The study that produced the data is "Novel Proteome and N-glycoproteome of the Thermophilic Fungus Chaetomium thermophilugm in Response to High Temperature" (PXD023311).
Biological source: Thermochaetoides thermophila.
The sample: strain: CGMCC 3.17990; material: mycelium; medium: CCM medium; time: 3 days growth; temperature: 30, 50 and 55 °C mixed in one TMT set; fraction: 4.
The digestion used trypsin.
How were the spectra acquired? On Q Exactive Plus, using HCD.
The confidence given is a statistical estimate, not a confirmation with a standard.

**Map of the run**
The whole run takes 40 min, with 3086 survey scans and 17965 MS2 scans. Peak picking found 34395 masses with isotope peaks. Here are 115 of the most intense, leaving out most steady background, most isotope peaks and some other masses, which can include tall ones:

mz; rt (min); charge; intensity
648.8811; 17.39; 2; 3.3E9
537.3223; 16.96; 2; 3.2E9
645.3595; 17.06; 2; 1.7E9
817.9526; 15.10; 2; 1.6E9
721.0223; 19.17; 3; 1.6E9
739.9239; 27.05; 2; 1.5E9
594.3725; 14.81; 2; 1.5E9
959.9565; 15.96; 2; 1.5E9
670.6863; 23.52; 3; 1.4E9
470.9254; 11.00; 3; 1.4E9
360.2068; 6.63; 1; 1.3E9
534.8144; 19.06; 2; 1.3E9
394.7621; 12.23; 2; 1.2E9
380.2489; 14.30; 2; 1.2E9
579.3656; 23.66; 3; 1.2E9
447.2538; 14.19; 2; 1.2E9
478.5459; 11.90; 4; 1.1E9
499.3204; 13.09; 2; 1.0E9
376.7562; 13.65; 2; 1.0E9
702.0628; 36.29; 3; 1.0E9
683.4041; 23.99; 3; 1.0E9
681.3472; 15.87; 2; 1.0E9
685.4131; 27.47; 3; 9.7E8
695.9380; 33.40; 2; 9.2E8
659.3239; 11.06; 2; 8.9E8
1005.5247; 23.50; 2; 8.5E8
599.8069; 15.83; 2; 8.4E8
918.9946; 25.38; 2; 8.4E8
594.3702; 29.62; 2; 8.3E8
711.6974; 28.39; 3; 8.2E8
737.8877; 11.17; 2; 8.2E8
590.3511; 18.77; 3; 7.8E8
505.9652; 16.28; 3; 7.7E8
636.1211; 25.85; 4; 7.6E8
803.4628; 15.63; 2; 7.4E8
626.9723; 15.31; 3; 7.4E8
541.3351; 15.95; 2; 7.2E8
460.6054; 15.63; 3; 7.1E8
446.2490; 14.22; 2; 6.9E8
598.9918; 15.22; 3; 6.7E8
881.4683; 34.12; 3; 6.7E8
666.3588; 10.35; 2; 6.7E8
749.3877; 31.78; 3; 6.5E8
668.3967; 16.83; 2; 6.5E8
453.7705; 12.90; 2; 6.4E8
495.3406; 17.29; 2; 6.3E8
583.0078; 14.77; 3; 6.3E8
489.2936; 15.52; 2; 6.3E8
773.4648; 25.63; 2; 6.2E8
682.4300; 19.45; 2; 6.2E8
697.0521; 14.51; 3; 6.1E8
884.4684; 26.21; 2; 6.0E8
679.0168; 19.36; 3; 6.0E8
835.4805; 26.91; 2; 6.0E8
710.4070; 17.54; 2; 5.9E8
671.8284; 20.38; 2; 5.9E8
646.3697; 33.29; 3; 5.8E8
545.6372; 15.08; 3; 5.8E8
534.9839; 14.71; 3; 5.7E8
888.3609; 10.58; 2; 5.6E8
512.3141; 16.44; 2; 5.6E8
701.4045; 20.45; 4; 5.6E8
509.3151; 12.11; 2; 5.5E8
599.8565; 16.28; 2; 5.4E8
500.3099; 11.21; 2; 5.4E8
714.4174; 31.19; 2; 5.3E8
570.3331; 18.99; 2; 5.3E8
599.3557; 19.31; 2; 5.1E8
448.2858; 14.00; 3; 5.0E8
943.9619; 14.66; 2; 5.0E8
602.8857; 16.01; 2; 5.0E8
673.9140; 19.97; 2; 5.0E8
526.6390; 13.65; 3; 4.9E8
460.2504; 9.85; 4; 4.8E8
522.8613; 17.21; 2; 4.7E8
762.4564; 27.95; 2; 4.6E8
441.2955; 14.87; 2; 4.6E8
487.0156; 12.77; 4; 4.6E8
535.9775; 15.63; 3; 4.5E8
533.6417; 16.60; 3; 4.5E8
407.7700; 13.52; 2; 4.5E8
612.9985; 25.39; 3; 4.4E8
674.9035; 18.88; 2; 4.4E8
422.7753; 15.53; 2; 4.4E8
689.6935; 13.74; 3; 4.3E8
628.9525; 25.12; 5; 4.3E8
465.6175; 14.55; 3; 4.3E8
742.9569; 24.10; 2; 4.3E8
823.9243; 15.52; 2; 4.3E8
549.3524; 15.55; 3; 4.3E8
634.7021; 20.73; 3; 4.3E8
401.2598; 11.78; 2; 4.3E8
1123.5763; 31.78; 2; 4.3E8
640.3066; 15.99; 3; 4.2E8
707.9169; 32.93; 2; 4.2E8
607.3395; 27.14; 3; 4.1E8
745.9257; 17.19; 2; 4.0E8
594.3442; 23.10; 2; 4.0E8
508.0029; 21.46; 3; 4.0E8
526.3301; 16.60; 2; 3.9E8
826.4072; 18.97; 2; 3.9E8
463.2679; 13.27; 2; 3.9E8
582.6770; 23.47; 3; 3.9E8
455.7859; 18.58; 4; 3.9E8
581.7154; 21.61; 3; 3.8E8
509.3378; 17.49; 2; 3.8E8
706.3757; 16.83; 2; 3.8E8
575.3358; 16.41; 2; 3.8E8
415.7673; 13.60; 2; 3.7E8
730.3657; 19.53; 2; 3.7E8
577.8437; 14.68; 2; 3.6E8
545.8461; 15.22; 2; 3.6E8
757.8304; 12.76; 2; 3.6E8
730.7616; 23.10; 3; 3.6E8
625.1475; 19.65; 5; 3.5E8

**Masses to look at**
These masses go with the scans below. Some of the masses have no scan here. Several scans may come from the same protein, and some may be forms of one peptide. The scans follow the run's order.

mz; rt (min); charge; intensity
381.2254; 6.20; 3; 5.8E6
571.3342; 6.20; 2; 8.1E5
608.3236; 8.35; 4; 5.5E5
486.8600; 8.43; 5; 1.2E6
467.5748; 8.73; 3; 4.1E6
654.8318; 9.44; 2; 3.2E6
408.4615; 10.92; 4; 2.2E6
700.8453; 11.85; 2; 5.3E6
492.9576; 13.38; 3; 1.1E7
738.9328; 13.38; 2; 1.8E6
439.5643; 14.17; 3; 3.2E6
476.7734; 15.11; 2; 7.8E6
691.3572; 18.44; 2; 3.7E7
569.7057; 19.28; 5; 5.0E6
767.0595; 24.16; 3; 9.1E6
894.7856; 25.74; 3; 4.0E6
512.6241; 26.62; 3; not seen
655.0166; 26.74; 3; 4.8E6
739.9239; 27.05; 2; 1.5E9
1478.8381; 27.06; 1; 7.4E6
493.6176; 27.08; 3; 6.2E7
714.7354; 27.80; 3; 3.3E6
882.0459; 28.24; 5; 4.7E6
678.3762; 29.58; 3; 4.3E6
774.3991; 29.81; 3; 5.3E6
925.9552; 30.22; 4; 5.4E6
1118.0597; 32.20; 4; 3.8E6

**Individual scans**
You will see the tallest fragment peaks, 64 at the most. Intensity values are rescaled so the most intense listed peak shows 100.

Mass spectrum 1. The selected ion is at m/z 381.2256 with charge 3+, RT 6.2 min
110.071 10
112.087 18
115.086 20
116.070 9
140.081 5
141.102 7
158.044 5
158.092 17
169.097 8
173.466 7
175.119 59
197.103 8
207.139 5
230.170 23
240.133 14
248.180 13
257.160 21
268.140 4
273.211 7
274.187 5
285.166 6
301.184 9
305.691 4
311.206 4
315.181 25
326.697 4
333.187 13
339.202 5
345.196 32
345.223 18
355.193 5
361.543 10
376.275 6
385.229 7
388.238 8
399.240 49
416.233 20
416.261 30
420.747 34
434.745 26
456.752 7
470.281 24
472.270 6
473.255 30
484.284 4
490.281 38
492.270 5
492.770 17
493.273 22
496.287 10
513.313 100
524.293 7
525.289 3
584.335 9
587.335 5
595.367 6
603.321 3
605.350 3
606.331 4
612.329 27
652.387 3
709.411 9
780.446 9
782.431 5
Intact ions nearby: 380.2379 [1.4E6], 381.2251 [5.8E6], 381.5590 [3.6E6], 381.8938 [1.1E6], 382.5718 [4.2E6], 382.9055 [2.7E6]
Proposed peptides:
1) [TMT6plex]-DAGRPAAVR (confidence 99%)
Peak labels: 175.119 (y1), 274.187 (y2), 345.223 (y3), 416.261 (y4), 513.313 (y5), 257.160 (y5++), 399.240 (y8++), 345.196 (b1), 416.233 (b2), 473.255 (b3), 315.181 (b4++), 434.745 (b7++), 158.092 (y1-NH3), 496.287 (y5-NH3), 652.387 (y6-NH3), 326.697 (y6-NH3++), 709.411 (y7-NH3), 780.446 (y8-NH3), 612.329 (b4-NH3), 355.193 (b5-NH3++), 388.238 (a2), 141.102 (PA-CO internal), 169.097 (PA internal), 240.133 (PAA internal), 285.166 (AGR internal), 339.202 (PAAV internal), 112.087 (R-NH3 immonium), 230.170 (intact tag)

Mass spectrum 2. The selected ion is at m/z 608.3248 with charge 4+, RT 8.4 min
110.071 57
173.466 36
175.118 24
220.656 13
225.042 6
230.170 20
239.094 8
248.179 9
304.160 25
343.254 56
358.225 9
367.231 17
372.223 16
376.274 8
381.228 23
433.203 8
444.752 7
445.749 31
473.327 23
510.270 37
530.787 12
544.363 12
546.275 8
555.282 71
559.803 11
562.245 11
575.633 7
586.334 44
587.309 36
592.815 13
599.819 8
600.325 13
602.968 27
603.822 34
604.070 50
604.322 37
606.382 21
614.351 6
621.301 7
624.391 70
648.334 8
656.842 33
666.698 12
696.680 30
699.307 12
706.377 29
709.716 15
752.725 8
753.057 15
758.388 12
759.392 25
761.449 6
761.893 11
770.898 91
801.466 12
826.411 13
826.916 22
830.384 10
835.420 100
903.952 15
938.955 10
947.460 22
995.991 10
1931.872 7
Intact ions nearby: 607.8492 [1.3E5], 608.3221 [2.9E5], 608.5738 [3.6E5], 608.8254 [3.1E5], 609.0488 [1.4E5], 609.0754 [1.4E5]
Proposed peptides:
1) [TMT6plex]-LPPSHEEVQK[TMT6plex]QHEEER (confidence 99%)
Peak labels: 175.118 (y1), 304.160 (y2), 433.203 (y3), 562.245 (y4), 699.307 (y5), 592.815 (y7++), 656.842 (y8++), 706.377 (y9++), 770.898 (y10++), 835.420 (y11++), 903.952 (y12++), 602.968 (y12+++), 947.460 (y13++), 995.991 (y14++), 696.680 (y15+++), 343.254 (b1), 624.391 (b4), 761.449 (b5), 381.228 (b5++), 445.749 (b6++), 510.270 (b7++), 559.803 (b8++), 666.698 (b13+++), 709.716 (b14+++), 752.725 (b15+++), 648.334 (y8-NH3++), 761.893 (y10-H2O++), 826.411 (y11-H2O++), 938.955 (y13-NH3++), 606.382 (b4-H2O), 372.223 (b5-H2O++), 603.822 (parent-H2O++++), 604.070 (parent-NH3++++), 110.071 (H immonium), 230.170 (intact tag), 604.322 (parent-NH3++++ isotope), 753.057 (b15+++ isotope), 826.916 (y11-H2O++ isotope)

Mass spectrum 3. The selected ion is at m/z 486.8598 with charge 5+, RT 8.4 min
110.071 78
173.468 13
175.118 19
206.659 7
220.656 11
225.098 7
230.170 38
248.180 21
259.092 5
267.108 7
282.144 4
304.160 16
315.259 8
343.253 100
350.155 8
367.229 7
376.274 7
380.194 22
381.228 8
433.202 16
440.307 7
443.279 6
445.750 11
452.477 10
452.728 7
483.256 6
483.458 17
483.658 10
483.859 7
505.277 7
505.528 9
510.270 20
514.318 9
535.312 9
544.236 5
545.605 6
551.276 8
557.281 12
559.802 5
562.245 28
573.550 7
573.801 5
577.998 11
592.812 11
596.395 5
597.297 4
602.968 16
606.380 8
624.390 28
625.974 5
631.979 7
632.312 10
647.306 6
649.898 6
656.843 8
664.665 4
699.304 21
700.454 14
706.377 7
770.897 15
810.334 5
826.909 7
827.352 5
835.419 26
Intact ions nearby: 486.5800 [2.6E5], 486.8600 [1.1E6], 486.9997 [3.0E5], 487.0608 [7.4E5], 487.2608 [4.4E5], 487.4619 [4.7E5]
The same neutral mass as scan 2, at another charge and at about the same time. Recurring here: that scan's y4, y5, y7++, y8++, y9++, y10++, y11++ and y12+++.
Proposed peptides:
1) [TMT6plex]-LPPSHEEVQK[TMT6plex]QHEEER (confidence 99%)
Peak labels: 175.118 (y1), 304.160 (y2), 433.202 (y3), 562.245 (y4), 699.304 (y5), 350.155 (y5++), 592.812 (y7++), 656.843 (y8++), 706.377 (y9++), 770.897 (y10++), 835.419 (y11++), 557.281 (y11+++), 602.968 (y12+++), 631.979 (y13+++), 343.253 (b1), 440.307 (b2), 624.390 (b4), 381.228 (b5++), 445.750 (b6++), 510.270 (b7++), 559.802 (b8++), 535.312 (b10+++), 577.998 (b11+++), 544.236 (y4-H2O), 810.334 (y6-NH3), 826.909 (y11-NH3++), 606.380 (b4-H2O), 315.259 (a1), 596.395 (a4), 483.256 (parent-H2O^5), 483.458 (parent-NH3^5), 225.098 (SH internal), 259.092 (EE internal), 267.108 (HE internal), 282.144 (PPS internal), 110.071 (H immonium), 230.170 (intact tag), 483.658 (parent-NH3^5 isotope), 483.859 (parent-NH3^5 2nd isotope), 632.312 (y13+++ isotope)

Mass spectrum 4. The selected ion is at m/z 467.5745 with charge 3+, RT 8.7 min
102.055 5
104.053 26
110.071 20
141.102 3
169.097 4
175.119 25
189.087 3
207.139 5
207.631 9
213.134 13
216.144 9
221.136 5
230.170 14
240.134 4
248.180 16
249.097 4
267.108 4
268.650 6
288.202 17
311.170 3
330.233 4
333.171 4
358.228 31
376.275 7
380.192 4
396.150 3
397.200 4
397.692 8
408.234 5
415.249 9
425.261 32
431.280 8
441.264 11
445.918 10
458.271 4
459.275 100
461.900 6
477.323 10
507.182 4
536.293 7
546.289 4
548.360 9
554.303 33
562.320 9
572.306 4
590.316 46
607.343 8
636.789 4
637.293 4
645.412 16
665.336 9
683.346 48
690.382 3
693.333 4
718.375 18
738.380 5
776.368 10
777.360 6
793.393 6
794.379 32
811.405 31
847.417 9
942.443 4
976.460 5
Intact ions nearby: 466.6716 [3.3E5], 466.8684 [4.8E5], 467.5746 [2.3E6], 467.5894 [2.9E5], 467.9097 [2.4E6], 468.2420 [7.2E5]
Proposed peptides:
1) [TMT6plex]-QTMQEEHLR (confidence 99%)
Peak labels: 175.119 (y1), 288.202 (y2), 425.261 (y3), 213.134 (y3++), 554.303 (y4), 683.346 (y5), 811.405 (y6), 942.443 (y7), 358.228 (b1), 459.275 (b2), 590.316 (b3), 718.375 (b4), 847.417 (b5), 976.460 (b6), 408.234 (y3-NH3), 536.293 (y4-H2O), 268.650 (y4-H2O++), 665.336 (y5-H2O), 333.171 (y5-H2O++), 793.393 (y6-H2O), 794.379 (y6-NH3), 397.200 (y6-H2O++), 397.692 (y6-NH3++), 441.264 (b2-H2O), 572.306 (b3-H2O), 330.233 (a1), 431.280 (a2), 562.320 (a3), 690.382 (a4), 461.900 (parent-NH3+++), 249.097 (EH-H2O internal), 267.108 (EH internal), 380.192 (EHL internal), 396.150 (EEH internal), 102.055 (E immonium), 104.053 (M immonium), 110.071 (H immonium), 230.170 (intact tag)

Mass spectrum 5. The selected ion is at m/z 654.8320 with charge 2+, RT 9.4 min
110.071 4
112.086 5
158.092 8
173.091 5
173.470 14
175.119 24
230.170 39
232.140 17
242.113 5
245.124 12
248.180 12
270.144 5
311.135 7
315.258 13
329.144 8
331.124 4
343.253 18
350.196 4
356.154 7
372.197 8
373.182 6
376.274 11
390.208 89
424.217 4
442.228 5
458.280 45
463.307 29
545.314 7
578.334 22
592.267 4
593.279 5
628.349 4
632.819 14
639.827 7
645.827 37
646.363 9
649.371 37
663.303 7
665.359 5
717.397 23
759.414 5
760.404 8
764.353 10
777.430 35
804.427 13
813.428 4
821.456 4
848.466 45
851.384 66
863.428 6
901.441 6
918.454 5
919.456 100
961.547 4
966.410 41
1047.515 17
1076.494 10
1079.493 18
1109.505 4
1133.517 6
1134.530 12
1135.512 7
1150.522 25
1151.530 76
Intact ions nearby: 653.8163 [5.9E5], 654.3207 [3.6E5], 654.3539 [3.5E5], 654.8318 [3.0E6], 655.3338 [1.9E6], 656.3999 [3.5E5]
Proposed peptides:
1) [TMT6plex]-LDSTASDQSR (confidence 99%)
Peak labels: 175.119 (y1), 390.208 (y3), 592.267 (y5), 663.303 (y6), 764.353 (y7), 851.384 (y8), 966.410 (y9), 343.253 (b1), 458.280 (b2), 545.314 (b3), 646.363 (b4), 717.397 (b5), 804.427 (b6), 919.456 (b7), 1047.515 (b8), 158.092 (y1-NH3), 245.124 (y2-NH3), 372.197 (y3-H2O), 373.182 (y3-NH3), 628.349 (b4-H2O), 901.441 (b7-H2O), 315.258 (a1), 645.827 (parent-H2O++), 173.091 (TA internal), 331.124 (SDQ internal), 112.086 (R-NH3 immonium), 230.170 (intact tag)

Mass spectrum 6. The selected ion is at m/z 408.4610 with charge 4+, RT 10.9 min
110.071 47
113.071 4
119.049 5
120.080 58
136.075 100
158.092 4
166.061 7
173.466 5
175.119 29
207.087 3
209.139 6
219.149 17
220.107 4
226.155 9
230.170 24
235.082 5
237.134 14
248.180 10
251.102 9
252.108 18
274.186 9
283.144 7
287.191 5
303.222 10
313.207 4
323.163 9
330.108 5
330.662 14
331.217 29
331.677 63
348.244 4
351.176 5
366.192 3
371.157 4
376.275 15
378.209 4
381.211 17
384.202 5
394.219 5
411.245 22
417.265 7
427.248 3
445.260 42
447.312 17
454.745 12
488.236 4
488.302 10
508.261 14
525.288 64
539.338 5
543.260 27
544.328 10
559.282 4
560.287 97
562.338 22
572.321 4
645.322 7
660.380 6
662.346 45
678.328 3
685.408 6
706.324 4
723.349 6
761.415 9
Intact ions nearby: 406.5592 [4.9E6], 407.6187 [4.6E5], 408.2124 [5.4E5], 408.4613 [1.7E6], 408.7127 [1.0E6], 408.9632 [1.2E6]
Proposed peptides:
1) [TMT6plex]-TNDYFVHNHVR (confidence 99%)
Peak labels: 175.119 (y1), 274.186 (y2), 411.245 (y3), 525.288 (y4), 662.346 (y5), 331.677 (y5++), 761.415 (y6), 381.211 (y6++), 454.745 (y7++), 331.217 (b1), 445.260 (b2), 560.287 (b3), 723.349 (b4), 158.092 (y1-NH3), 394.219 (y3-NH3), 508.261 (y4-NH3), 645.322 (y5-NH3), 323.163 (y5-NH3++), 427.248 (b2-H2O), 543.260 (b3-NH3), 706.324 (b4-NH3), 303.222 (a1), 417.265 (a2), 209.139 (VH-CO internal), 237.134 (VH internal), 252.108 (HN internal), 351.176 (VHN internal), 384.202 (FVH internal), 488.236 (VHNH internal), 110.071 (H immonium), 120.080 (F immonium), 136.075 (Y immonium), 230.170 (intact tag)

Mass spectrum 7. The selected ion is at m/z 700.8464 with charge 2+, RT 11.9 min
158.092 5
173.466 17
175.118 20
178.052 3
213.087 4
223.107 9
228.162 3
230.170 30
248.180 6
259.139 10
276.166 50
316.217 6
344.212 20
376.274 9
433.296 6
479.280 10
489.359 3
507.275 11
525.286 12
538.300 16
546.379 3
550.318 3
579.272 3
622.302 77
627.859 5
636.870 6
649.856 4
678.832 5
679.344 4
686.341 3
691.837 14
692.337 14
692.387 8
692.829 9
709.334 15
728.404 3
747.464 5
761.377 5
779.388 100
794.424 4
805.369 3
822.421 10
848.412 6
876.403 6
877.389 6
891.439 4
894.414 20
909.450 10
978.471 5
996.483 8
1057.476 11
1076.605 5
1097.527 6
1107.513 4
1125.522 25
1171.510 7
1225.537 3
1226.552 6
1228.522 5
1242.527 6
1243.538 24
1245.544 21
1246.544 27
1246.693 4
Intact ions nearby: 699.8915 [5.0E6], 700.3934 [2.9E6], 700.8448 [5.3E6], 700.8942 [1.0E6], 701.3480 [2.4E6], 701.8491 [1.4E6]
Proposed peptides:
1) [TMT6plex]-NYN[Deamidated]SLSSETR (confidence 99%)
Peak labels: 175.118 (y1), 276.166 (y2), 579.272 (y5), 779.388 (y7), 894.414 (y8), 1057.476 (y9), 344.212 (b1), 507.275 (b2), 622.302 (b3), 709.334 (b4), 822.421 (b5), 909.450 (b6), 996.483 (b7), 1125.522 (b8), 158.092 (y1-NH3), 259.139 (y2-NH3), 761.377 (y7-H2O), 876.403 (y8-H2O), 877.389 (y8-NH3), 891.439 (b6-H2O), 978.471 (b7-H2O), 1107.513 (b8-H2O), 316.217 (a1), 479.280 (a2), 794.424 (a5), 1097.527 (a8), 691.837 (parent-H2O++), 692.337 (parent-NH3++), 230.170 (intact tag)

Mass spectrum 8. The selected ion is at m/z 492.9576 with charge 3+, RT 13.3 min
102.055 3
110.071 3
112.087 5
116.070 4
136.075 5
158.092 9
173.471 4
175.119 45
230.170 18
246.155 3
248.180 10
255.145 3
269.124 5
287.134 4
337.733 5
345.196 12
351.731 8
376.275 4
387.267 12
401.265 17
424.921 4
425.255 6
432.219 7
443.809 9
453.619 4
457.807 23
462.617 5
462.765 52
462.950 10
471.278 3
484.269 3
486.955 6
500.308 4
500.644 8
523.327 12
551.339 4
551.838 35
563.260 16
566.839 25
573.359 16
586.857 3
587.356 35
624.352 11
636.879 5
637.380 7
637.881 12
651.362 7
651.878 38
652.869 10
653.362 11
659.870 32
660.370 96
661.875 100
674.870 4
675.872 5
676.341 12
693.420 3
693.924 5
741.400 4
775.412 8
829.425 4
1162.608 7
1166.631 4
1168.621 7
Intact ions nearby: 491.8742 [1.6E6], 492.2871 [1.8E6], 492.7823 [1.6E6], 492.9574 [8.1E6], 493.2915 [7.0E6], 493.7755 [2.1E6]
Proposed peptides:
1) [TMT6plex]-DK[TMT6plex]VIMGAER (confidence 99%)
Peak labels: 175.119 (y1), 432.219 (y4), 563.260 (y5), 676.341 (y6), 775.412 (y7), 566.839 (y8++), 345.196 (b1), 351.731 (b2++), 401.265 (b3++), 457.807 (b4++), 523.327 (b5++), 551.838 (b6++), 587.356 (b7++), 651.878 (b8++), 158.092 (y1-NH3), 287.134 (y2-NH3), 486.955 (parent-H2O+++), 102.055 (E immonium), 112.087 (R-NH3 immonium), 230.170 (intact tag)

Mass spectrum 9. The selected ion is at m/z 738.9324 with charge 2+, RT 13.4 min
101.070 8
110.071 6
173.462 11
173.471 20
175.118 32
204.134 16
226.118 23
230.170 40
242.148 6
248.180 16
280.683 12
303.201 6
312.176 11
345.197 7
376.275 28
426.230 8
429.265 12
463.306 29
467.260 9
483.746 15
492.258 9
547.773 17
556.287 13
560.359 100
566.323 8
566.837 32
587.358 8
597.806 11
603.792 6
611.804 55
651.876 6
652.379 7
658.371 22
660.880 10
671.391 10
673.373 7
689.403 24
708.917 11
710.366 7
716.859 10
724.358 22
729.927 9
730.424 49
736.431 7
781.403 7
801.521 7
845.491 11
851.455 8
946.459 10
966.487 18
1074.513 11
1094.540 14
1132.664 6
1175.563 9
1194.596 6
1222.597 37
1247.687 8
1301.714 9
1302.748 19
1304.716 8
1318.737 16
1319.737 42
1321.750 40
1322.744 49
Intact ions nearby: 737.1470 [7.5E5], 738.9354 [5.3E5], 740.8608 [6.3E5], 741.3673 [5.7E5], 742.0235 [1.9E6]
The same neutral mass as scan 8, in a different charge state and at about the same time. Recurring here: that scan's b1, b7++, b8++, y1 and y8++.
Proposed peptides:
1) [TMT6plex]-DK[TMT6plex]VIMGAER (confidence 90%)
Peak labels: 175.118 (y1), 1132.664 (y8), 566.837 (y8++), 345.197 (b1), 801.521 (b3), 587.358 (b7++), 1302.748 (b8), 651.876 (b8++), 729.927 (parent-H2O++), 730.424 (parent-NH3++), 230.170 (intact tag), 652.379 (b8++ isotope)

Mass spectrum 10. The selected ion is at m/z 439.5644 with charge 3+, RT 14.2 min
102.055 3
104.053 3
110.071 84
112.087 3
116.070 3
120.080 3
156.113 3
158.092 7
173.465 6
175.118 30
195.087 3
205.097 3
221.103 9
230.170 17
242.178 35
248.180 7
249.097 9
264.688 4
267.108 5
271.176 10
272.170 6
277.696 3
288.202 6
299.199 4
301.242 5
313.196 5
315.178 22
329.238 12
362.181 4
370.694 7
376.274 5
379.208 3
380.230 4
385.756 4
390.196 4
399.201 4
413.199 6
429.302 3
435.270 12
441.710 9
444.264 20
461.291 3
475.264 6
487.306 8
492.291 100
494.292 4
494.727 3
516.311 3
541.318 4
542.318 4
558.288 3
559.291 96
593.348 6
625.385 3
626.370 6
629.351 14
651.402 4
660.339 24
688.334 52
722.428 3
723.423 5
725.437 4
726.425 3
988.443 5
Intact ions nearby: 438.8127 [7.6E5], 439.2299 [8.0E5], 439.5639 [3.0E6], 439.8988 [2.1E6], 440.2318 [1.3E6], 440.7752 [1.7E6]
Proposed peptides:
1) [TMT6plex]-VDDEHGFIR (confidence 99%)
Peak labels: 175.118 (y1), 288.202 (y2), 435.270 (y3), 492.291 (y4), 629.351 (y5), 315.178 (y5++), 988.443 (y8), 494.727 (y8++), 329.238 (b1), 444.264 (b2), 559.291 (b3), 688.334 (b4), 413.199 (b5++), 441.710 (b6++), 158.092 (y1-NH3), 271.176 (y2-NH3), 475.264 (y4-NH3), 370.694 (y6-H2O++), 301.242 (a1), 660.339 (a4), 195.087 (HG internal), 205.097 (GF internal), 249.097 (EH-H2O internal), 267.108 (EH internal), 102.055 (E immonium), 110.071 (H immonium), 112.087 (R-NH3 immonium), 120.080 (F immonium), 230.170 (intact tag)

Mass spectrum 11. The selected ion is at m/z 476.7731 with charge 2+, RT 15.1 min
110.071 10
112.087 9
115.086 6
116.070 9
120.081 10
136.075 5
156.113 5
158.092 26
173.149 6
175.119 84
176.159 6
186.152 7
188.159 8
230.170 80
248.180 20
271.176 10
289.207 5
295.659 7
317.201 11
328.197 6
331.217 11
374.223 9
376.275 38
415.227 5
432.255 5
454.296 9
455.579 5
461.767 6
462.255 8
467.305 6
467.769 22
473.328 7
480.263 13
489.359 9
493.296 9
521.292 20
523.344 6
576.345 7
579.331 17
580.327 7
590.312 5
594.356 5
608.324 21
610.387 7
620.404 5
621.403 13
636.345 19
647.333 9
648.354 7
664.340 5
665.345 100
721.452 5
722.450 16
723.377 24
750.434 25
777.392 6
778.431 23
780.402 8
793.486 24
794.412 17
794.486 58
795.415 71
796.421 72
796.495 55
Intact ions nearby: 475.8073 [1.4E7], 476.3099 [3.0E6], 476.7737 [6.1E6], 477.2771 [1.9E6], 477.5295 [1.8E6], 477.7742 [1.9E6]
Proposed peptides:
1) [TMT6plex]-SGFSGLR (confidence 99%)
Peak labels: 175.119 (y1), 432.255 (y4), 636.345 (y6), 317.201 (b1), 374.223 (b2), 521.292 (b3), 608.324 (b4), 665.345 (b5), 778.431 (b6), 158.092 (y1-NH3), 271.176 (y2-NH3), 328.197 (y3-NH3), 415.227 (y4-NH3), 590.312 (b4-H2O), 647.333 (b5-H2O), 289.207 (a1), 493.296 (a3), 580.327 (a4), 750.434 (a6), 467.769 (parent-H2O++), 112.087 (R-NH3 immonium), 120.081 (F immonium), 230.170 (intact tag)

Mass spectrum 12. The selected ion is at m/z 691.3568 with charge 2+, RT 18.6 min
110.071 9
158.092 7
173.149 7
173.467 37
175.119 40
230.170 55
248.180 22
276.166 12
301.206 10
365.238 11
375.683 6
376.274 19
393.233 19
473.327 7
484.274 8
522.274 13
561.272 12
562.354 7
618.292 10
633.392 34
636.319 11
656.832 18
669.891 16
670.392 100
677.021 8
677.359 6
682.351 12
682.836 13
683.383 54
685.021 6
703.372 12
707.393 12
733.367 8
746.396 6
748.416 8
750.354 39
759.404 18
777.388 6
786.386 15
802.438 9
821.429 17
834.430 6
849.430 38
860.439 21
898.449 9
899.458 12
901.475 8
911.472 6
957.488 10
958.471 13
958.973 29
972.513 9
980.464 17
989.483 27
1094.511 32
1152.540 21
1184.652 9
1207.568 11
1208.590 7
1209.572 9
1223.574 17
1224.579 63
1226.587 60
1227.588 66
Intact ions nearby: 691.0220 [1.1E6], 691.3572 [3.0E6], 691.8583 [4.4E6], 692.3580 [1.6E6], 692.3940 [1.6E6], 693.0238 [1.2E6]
Proposed peptides:
1) [TMT6plex]-YENNVMNIR (confidence 99%)
Peak labels: 175.119 (y1), 746.396 (y6), 860.439 (y7), 989.483 (y8), 393.233 (b1), 522.274 (b2), 636.319 (b3), 750.354 (b4), 849.430 (b5), 980.464 (b6), 1094.511 (b7), 158.092 (y1-NH3), 365.238 (a1), 821.429 (a5), 682.351 (parent-H2O++), 230.170 (intact tag)

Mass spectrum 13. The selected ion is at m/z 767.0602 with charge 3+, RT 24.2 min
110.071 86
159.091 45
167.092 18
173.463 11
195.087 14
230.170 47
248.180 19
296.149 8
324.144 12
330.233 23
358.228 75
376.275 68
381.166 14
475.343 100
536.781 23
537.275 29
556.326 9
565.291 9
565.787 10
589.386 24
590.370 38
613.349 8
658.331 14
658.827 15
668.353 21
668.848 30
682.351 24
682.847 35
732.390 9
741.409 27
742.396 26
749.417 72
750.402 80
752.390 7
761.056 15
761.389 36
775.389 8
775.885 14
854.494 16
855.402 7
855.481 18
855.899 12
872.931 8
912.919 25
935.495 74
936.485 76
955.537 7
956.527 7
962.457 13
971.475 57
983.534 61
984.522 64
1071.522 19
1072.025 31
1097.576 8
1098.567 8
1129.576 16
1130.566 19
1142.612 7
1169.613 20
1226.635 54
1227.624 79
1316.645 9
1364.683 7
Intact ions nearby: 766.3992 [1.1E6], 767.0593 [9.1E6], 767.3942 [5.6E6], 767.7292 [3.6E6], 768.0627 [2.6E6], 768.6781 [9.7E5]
Proposed peptides:
1) [TMT6plex]-QPTGQLEWGHWC[Carbamidomethyl]N[Deamidated]VK[TMT6plex] (confidence 65%)
2) [TMT6plex]-QPTGQ[Deamidated]LEWGHWC[Carbamidomethyl]NVK[TMT6plex] (confidence 5%)
3) something unlisted (confidence 30%)
Peak labels (top candidate): 376.275 (y1), 475.343 (y2), 590.370 (y3), 750.402 (y4), 936.485 (y5), 537.275 (y6++), 1130.566 (y7), 565.787 (y7++), 1316.645 (y8), 658.827 (y8++), 971.475 (y14++), 358.228 (b1), 556.326 (b3), 613.349 (b4), 741.409 (b5), 854.494 (b6), 983.534 (b7), 1169.613 (b8), 1226.635 (b9), 682.351 (b10++), 775.389 (b11++), 855.402 (b12++), 912.919 (b13++), 962.457 (b14++), 732.390 (y4-H2O), 330.233 (a1), 955.537 (a7), 761.056 (parent-H2O+++), 761.389 (parent-NH3+++), 167.092 (GH-CO internal), 195.087 (GH internal), 296.149 (HW-CO internal), 324.144 (HW internal), 381.166 (WGH internal), 110.071 (H immonium), 159.091 (W immonium), 230.170 (intact tag), 682.847 (b10++ isotope), 775.885 (b11++ isotope), 855.899 (b12++ isotope)

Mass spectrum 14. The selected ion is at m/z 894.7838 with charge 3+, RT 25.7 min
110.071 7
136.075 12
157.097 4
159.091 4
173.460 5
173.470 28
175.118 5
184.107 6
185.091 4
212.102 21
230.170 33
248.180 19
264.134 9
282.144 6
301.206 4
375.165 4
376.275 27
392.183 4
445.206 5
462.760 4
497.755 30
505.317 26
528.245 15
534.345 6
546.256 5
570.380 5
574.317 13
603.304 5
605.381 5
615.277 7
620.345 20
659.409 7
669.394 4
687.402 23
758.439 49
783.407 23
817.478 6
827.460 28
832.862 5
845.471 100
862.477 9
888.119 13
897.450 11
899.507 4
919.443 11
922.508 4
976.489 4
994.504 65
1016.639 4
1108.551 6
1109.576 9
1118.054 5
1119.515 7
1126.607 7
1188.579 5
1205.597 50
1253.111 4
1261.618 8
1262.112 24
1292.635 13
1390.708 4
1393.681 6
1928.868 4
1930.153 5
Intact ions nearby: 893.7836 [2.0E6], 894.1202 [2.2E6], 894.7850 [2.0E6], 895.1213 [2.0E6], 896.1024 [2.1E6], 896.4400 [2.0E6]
Proposed peptides:
1) [TMT6plex]-AWSIASPPSYTSPNPNYDEK[TMT6plex] (confidence 99%)
Peak labels: 376.275 (y1), 505.317 (y2), 620.345 (y3), 783.407 (y4), 897.450 (y5), 994.504 (y6), 497.755 (y6++), 1108.551 (y7), 1205.597 (y8), 603.304 (y8++), 1292.635 (y9), 1393.681 (y10), 919.443 (y14++), 301.206 (b1), 574.317 (b3), 687.402 (b4), 758.439 (b5), 845.471 (b6), 1126.607 (b9), 1390.708 (b11), 976.489 (y6-H2O), 1188.579 (y8-NH3), 669.394 (b4-H2O), 827.460 (b6-H2O), 659.409 (a4), 817.478 (a6), 157.097 (SP-CO internal), 184.107 (PN-CO internal), 185.091 (SP internal), 212.102 (PN internal), 264.134 (SPP-H2O internal), 282.144 (SPP internal), 375.165 (PNY internal), 445.206 (PPSY internal), 546.256 (PPSYT internal), 136.075 (Y immonium), 159.091 (W immonium), 230.170 (intact tag)

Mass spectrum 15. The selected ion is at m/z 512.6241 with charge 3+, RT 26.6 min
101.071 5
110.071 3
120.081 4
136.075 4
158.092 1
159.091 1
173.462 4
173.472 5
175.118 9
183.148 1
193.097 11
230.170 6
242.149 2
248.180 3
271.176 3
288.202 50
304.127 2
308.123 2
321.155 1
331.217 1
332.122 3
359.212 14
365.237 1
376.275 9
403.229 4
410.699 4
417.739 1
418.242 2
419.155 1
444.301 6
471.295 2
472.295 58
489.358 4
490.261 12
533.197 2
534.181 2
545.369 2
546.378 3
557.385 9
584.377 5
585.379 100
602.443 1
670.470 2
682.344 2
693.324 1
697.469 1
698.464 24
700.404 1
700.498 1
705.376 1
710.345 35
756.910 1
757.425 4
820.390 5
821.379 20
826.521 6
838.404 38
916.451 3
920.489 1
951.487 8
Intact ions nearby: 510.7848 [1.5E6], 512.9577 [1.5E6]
Proposed peptides: unassigned

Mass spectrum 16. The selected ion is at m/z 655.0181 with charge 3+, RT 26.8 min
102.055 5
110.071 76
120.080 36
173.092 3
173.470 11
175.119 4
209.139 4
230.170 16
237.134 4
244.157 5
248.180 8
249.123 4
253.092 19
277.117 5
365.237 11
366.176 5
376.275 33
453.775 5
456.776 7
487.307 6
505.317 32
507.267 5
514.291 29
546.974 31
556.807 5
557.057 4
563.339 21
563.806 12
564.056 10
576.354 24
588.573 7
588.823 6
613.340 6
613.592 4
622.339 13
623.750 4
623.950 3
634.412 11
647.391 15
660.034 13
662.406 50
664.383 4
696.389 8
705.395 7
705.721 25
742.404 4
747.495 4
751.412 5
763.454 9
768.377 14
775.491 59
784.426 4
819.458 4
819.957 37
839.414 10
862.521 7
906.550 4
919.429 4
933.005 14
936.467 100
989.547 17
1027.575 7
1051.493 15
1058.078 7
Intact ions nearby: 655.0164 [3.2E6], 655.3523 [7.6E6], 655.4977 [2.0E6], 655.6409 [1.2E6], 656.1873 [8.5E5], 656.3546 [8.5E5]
Proposed peptides:
1) [TMT6plex]-YLGVLHDPANFGQFR (confidence 99%)
Peak labels: 175.119 (y1), 507.267 (y4), 768.377 (y6), 839.414 (y7), 936.467 (y8), 1051.493 (y9), 563.339 (b3), 662.406 (b4), 775.491 (b5), 456.776 (b6++), 1027.575 (b7), 514.291 (b7++), 365.237 (a1), 634.412 (a4), 747.495 (a5), 253.092 (HD internal), 366.176 (LHD internal), 110.071 (H immonium), 120.080 (F immonium), 230.170 (intact tag)

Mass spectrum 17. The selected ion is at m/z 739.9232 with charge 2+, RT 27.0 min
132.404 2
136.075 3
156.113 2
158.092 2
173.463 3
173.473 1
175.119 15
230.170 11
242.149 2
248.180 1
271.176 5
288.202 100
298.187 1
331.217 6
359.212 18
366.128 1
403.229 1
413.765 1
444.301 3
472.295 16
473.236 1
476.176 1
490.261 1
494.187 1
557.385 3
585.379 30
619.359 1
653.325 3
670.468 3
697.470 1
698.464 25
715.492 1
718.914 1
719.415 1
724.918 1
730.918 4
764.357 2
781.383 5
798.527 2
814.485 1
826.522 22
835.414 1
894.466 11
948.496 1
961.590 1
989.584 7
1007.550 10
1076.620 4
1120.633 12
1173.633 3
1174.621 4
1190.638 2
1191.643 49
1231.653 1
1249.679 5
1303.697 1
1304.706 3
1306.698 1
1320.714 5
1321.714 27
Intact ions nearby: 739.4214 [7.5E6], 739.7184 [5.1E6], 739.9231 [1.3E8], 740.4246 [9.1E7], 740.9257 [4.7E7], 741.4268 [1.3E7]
Proposed peptides:
1) [TMT6plex]-ELLIQYSDIR (confidence 99%)
Peak labels: 175.119 (y1), 288.202 (y2), 403.229 (y3), 490.261 (y4), 653.325 (y5), 781.383 (y6), 894.466 (y7), 1007.550 (y8), 1120.633 (y9), 359.212 (b1), 472.295 (b2), 585.379 (b3), 698.464 (b4), 826.522 (b5), 989.584 (b6), 1076.620 (b7), 1191.643 (b8), 158.092 (y1-NH3), 271.176 (y2-NH3), 473.236 (y4-NH3), 764.357 (y6-NH3), 1173.633 (b8-H2O), 1174.621 (b8-NH3), 331.217 (a1), 444.301 (a2), 557.385 (a3), 670.468 (a4), 798.527 (a5), 961.590 (a6), 730.918 (parent-H2O++), 242.149 (IQ internal), 366.128 (YSD internal), 494.187 (QYSD internal), 136.075 (Y immonium), 230.170 (intact tag)

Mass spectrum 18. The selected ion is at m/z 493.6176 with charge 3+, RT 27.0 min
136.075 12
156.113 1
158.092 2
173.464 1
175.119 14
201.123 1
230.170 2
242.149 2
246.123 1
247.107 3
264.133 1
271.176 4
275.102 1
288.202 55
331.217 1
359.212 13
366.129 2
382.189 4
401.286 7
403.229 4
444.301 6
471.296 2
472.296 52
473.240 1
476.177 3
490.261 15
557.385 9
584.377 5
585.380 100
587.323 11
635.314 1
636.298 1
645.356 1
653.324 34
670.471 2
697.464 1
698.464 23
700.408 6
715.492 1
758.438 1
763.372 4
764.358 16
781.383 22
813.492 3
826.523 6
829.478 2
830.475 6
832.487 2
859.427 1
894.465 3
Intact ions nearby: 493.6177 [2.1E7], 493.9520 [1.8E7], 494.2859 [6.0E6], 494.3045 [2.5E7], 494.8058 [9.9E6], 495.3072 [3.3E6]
The same neutral mass as scan 17, at another charge and at about the same time. The peaks in common include scan 17's b5, y1, y2, y3, y4, y5, y6 and y7.
Proposed peptides:
1) [TMT6plex]-ELLIQYSDIR (confidence 99%)
Peak labels: 175.119 (y1), 288.202 (y2), 403.229 (y3), 490.261 (y4), 653.324 (y5), 781.383 (y6), 894.465 (y7), 359.212 (b1), 472.296 (b2), 585.380 (b3), 698.464 (b4), 826.523 (b5), 158.092 (y1-NH3), 271.176 (y2-NH3), 635.314 (y5-H2O), 636.298 (y5-NH3), 763.372 (y6-H2O), 764.358 (y6-NH3), 382.189 (y6-H2O++), 331.217 (a1), 444.301 (a2), 557.385 (a3), 670.471 (a4), 242.149 (IQ internal), 366.129 (YSD internal), 136.075 (Y immonium), 230.170 (intact tag)

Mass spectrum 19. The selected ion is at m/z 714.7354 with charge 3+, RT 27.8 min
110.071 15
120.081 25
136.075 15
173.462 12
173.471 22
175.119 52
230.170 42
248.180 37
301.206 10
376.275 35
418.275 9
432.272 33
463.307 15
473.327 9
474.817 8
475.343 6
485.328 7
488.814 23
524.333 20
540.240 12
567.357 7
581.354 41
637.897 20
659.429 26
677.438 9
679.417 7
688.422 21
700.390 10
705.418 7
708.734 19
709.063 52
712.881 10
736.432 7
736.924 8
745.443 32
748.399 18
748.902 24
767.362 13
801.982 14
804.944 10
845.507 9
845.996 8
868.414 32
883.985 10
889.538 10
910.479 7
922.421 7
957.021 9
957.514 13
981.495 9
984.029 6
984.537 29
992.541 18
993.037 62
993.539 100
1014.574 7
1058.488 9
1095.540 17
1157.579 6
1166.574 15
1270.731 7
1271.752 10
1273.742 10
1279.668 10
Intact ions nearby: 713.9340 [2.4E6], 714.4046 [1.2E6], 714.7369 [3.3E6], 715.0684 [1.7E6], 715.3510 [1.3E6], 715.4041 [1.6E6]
Proposed peptides:
1) [TMT6plex]-FK[TMT6plex]ELANLTNISYDR (confidence 99%)
Peak labels: 175.119 (y1), 540.240 (y4), 767.362 (y6), 868.414 (y7), 981.495 (y8), 1095.540 (y9), 1166.574 (y10), 1279.668 (y11), 432.272 (b3++), 488.814 (b4++), 524.333 (b5++), 581.354 (b6++), 637.897 (b7++), 688.422 (b8++), 745.443 (b9++), 801.982 (b10++), 845.507 (b11++), 984.537 (b13++), 679.417 (b8-H2O++), 736.432 (b9-H2O++), 736.924 (b9-NH3++), 708.734 (parent-H2O+++), 709.063 (parent-NH3+++), 120.081 (F immonium), 136.075 (Y immonium), 230.170 (intact tag)

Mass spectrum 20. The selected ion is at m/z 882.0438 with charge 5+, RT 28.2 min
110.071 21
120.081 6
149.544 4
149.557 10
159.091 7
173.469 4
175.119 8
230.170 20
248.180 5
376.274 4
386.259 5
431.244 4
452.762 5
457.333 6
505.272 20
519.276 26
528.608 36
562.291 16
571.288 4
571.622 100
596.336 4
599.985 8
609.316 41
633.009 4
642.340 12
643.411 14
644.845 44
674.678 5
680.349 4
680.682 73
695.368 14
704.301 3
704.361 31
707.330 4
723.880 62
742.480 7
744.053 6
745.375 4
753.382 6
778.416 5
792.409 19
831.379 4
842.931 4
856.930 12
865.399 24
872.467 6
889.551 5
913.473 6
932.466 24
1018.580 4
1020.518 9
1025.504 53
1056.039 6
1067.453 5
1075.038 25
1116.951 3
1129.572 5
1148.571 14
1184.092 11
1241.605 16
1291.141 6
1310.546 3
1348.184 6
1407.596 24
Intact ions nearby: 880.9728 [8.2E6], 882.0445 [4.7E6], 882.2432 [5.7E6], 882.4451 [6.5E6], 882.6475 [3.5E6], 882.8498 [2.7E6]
Proposed peptides:
1) [TMT6plex]-GTGFGVRPTAN[Deamidated]TGHELVDAFVWVK[TMT6plex]PGGESDGTSDTSAAR (confidence 95%)
Peak labels: 175.119 (y1), 505.272 (y5), 707.330 (y7), 865.399 (y9), 1067.453 (y11), 1310.546 (y14), 1407.596 (y15), 704.301 (y15++), 932.466 (y17++), 1025.504 (y18++), 1075.038 (y19++), 1148.571 (y20++), 1184.092 (y21++), 1241.605 (y22++), 1291.141 (y23++), 452.762 (b7++), 644.845 (b11++), 695.368 (b12++), 723.880 (b13++), 792.409 (b14++), 528.608 (b14+++), 856.930 (b15++), 571.622 (b15+++), 913.473 (b16++), 609.316 (b16+++), 642.340 (b17+++), 1020.518 (b18++), 680.682 (b18+++), 1056.039 (b19++), 704.361 (b19+++), 1129.572 (b20++), 753.382 (b20+++), 457.333 (VK[TMT6plex] internal), 643.411 (WVK[TMT6plex] internal), 742.480 (VWVK[TMT6plex] internal), 110.071 (H immonium), 120.081 (F immonium), 159.091 (W immonium), 230.170 (intact tag)

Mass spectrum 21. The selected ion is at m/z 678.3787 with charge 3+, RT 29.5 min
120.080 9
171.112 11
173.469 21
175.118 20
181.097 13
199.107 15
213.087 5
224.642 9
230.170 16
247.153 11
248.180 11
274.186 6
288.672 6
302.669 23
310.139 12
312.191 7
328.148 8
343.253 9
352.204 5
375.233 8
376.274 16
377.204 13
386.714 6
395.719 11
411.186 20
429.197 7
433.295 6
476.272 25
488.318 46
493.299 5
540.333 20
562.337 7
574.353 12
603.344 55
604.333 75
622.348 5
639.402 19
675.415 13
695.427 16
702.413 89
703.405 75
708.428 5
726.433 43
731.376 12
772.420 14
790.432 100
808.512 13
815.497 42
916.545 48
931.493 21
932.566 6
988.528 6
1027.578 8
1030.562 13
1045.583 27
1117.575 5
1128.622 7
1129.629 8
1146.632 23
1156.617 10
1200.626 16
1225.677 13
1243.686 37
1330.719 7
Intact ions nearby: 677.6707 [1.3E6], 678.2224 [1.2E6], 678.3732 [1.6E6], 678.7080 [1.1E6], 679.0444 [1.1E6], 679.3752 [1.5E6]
Proposed peptides:
1) [TMT6plex]-M[Oxidation]VQVSPTETLVDLTVR (confidence 90%)
Peak labels: 175.118 (y1), 274.186 (y2), 375.233 (y3), 488.318 (y4), 603.344 (y5), 702.413 (y6), 815.497 (y7), 916.545 (y8), 1045.583 (y9), 1146.632 (y10), 1243.686 (y11), 622.348 (y11++), 1330.719 (y12), 377.204 (b1), 476.272 (b2), 604.333 (b3), 703.405 (b4), 790.432 (b5), 988.528 (b7), 1117.575 (b8), 1027.578 (y9-H2O), 1128.622 (y10-H2O), 1225.677 (y11-H2O), 540.333 (b3-CH4SO), 639.402 (b4-CH4SO), 726.433 (b5-CH4SO), 772.420 (b5-H2O), 171.112 (PT-CO internal), 181.097 (PT-H2O internal), 199.107 (PT internal), 310.139 (PTE-H2O internal), 328.148 (PTE internal), 429.197 (PTET internal), 230.170 (intact tag), 1129.629 (y10-H2O isotope)

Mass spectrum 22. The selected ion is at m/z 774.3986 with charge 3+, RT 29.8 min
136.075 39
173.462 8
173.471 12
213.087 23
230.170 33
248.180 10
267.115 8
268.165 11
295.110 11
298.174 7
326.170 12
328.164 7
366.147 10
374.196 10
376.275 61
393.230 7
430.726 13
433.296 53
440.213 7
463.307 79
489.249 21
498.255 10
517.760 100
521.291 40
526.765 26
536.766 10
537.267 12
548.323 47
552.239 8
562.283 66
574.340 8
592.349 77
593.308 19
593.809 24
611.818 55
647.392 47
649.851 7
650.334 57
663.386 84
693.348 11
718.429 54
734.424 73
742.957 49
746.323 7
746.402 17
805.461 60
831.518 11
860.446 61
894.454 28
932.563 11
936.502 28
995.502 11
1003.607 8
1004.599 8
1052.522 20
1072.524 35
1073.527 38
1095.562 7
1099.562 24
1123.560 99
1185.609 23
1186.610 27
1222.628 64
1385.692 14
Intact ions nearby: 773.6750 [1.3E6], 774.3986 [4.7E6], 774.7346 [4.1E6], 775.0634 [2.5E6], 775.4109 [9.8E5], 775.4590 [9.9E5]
Proposed peptides:
1) [TMT6plex]-YQEPFTGAVYMAAAESK[TMT6plex] (confidence 99%)
Peak labels: 376.275 (y1), 463.307 (y2), 592.349 (y3), 663.386 (y4), 734.424 (y5), 805.461 (y6), 936.502 (y7), 1099.562 (y8), 393.230 (b1), 521.291 (b2), 650.334 (b3), 894.454 (b5), 995.502 (b6), 1052.522 (b7), 1123.560 (b8), 1222.628 (b9), 1385.692 (b10), 574.340 (y3-H2O), 1095.562 (a8), 267.115 (YM-CO internal), 295.110 (YM internal), 366.147 (YMA internal), 136.075 (Y immonium), 230.170 (intact tag)

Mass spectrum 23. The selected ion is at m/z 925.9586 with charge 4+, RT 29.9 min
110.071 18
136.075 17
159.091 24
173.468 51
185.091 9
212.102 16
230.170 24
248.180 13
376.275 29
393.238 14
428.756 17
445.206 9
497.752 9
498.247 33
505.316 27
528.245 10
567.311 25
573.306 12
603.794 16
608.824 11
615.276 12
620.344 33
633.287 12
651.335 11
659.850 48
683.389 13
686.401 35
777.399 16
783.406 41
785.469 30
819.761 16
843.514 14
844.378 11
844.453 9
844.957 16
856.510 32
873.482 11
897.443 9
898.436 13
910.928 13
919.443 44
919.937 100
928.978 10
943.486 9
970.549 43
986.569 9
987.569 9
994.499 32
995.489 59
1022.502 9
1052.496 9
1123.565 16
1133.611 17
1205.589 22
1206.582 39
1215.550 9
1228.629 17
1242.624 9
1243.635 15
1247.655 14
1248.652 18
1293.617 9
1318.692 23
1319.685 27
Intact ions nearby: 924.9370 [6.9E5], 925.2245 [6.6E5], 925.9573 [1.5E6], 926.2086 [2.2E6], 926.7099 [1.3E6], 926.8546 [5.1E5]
Against scan 14, this peptide measures about 1018.48 Da heavier. Shared peaks include that scan's y1, y2, y3 and y4.
Proposed peptides:
1) [TMT6plex]-GLATNVANYNAWSIASPPSYTSPNPN[Deamidated]YDEK[TMT6plex] (confidence 95%)
Peak labels: 376.275 (y1), 505.316 (y2), 620.344 (y3), 783.406 (y4), 898.436 (y5), 995.489 (y6), 498.247 (y6++), 1206.582 (y8), 603.794 (y8++), 1293.617 (y9), 919.937 (y14++), 686.401 (b5), 785.469 (b6), 856.510 (b7), 970.549 (b8), 1133.611 (b9), 1247.655 (b10), 1318.692 (b11), 910.928 (y14-H2O++), 185.091 (SP internal), 212.102 (PN internal), 445.206 (PPSY internal), 633.287 (PPSYTS internal), 136.075 (Y immonium), 159.091 (W immonium), 230.170 (intact tag), 1248.652 (b10 isotope), 1319.685 (b11 isotope)

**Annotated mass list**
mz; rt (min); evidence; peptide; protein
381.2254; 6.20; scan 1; [TMT6plex]-DAGRPAAVR; Glucanase (G0SD43)
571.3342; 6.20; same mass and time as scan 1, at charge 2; [TMT6plex]-DAGRPAAVR; Glucanase (G0SD43)
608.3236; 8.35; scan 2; [TMT6plex]-LPPSHEEVQK[TMT6plex]QHEEER; Serine/threonine-protein phosphatase (G0SGT5)
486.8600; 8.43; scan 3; [TMT6plex]-LPPSHEEVQK[TMT6plex]QHEEER; Serine/threonine-protein phosphatase (G0SGT5)
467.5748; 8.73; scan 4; [TMT6plex]-QTMQEEHLR; DNA mismatch repair protein msh2-like protein (G0S2B1)
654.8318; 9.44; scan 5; [TMT6plex]-LDSTASDQSR; Uncharacterized protein (G0SDQ3)
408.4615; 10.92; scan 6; [TMT6plex]-TNDYFVHNHVR; Serine/threonine-protein phosphatase (G0SGT5)
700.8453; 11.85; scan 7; [TMT6plex]-NYN[Deamidated]SLSSETR; AAA+ ATPase domain-containing protein (G0RZ38)
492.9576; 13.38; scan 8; [TMT6plex]-DK[TMT6plex]VIMGAER; AAA+ ATPase domain-containing protein (G0RZ38)
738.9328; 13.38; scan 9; [TMT6plex]-DK[TMT6plex]VIMGAER; AAA+ ATPase domain-containing protein (G0RZ38)
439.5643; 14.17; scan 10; [TMT6plex]-VDDEHGFIR; DNA mismatch repair protein msh2-like protein (G0S2B1)
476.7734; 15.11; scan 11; [TMT6plex]-SGFSGLR; Uncharacterized protein (G0SDQ3)
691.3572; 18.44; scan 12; [TMT6plex]-YENNVMNIR; Serine/threonine-protein phosphatase (G0SGT5)
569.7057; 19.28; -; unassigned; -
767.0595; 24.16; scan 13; [TMT6plex]-QPTGQLEWGHWC[Carbamidomethyl]N[Deamidated]VK[TMT6plex] (uncertain); Glucanase (G0SD43), if the peptide is right
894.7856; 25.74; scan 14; [TMT6plex]-AWSIASPPSYTSPNPNYDEK[TMT6plex]; Glucanase (G0SD43)
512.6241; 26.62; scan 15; unassigned; -
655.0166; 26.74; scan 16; [TMT6plex]-YLGVLHDPANFGQFR; DNA mismatch repair protein msh2-like protein (G0S2B1)
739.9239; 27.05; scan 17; [TMT6plex]-ELLIQYSDIR; Glucanase (G0SD43)
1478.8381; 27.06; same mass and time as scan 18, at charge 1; [TMT6plex]-ELLIQYSDIR; Glucanase (G0SD43)
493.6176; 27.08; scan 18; [TMT6plex]-ELLIQYSDIR; Glucanase (G0SD43)
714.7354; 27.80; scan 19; [TMT6plex]-FK[TMT6plex]ELANLTNISYDR; Probable methionine--tRNA ligase, mitochondrial (G0SFC0)
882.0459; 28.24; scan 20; [TMT6plex]-GTGFGVRPTAN[Deamidated]TGHELVDAFVWVK[TMT6plex]PGGESDGTSDTSAAR; Glucanase (G0SD43)
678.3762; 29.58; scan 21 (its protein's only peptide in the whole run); [TMT6plex]-M[Oxidation]VQVSPTETLVDLTVR; Superoxide dismutase 1 copper chaperone (G0SFM6) (rests on one peptide)
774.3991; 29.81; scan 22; [TMT6plex]-YQEPFTGAVYMAAAESK[TMT6plex]; Probable methionine--tRNA ligase, mitochondrial (G0SFC0)
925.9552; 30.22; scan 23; [TMT6plex]-GLATNVANYNAWSIASPPSYTSPNPN[Deamidated]YDEK[TMT6plex]; Glucanase (G0SD43)
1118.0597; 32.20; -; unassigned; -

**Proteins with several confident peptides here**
- Scans 1, 14, 17, 18, 20 and 23: 5 peptides of Glucanase (CTHT_0050750, G0SD43, Chaetomium thermophilum). These scans cover residues 235-244, 320-358 and 402-440 of its 476 residues. Scan 13 may belong here too.
- Scans 2, 3, 6 and 12: 3 peptides of Serine/threonine-protein phosphatase (CTHT_0067500, G0SGT5, Chaetomium thermophilum). These scans cover residues 285-295, 365-373 and 521-536 of its 562 residues.
- Scans 4, 10 and 16: 3 peptides of DNA mismatch repair protein msh2-like protein (CTHT_0016610, G0S2B1, Chaetomium thermophilum). These scans cover residues 9-17, 267-281 and 364-372 of its 940 residues.
- Scans 5 and 11: 2 peptides of Uncharacterized protein (CTHT_0052600, G0SDQ3, Chaetomium thermophilum). These scans cover residues 559-568 and 594-600 of its 958 residues.
- Scans 7, 8 and 9: 2 peptides of AAA+ ATPase domain-containing protein (CTHT_0001590, G0RZ38, Chaetomium thermophilum). These scans cover residues 593-601 and 725-734 of its 865 residues.
- Scans 19 and 22: 2 peptides of Probable methionine--tRNA ligase, mitochondrial (CTHT_0061510, G0SFC0, Chaetomium thermophilum). These scans cover residues 68-81 and 132-148 of its 556 residues.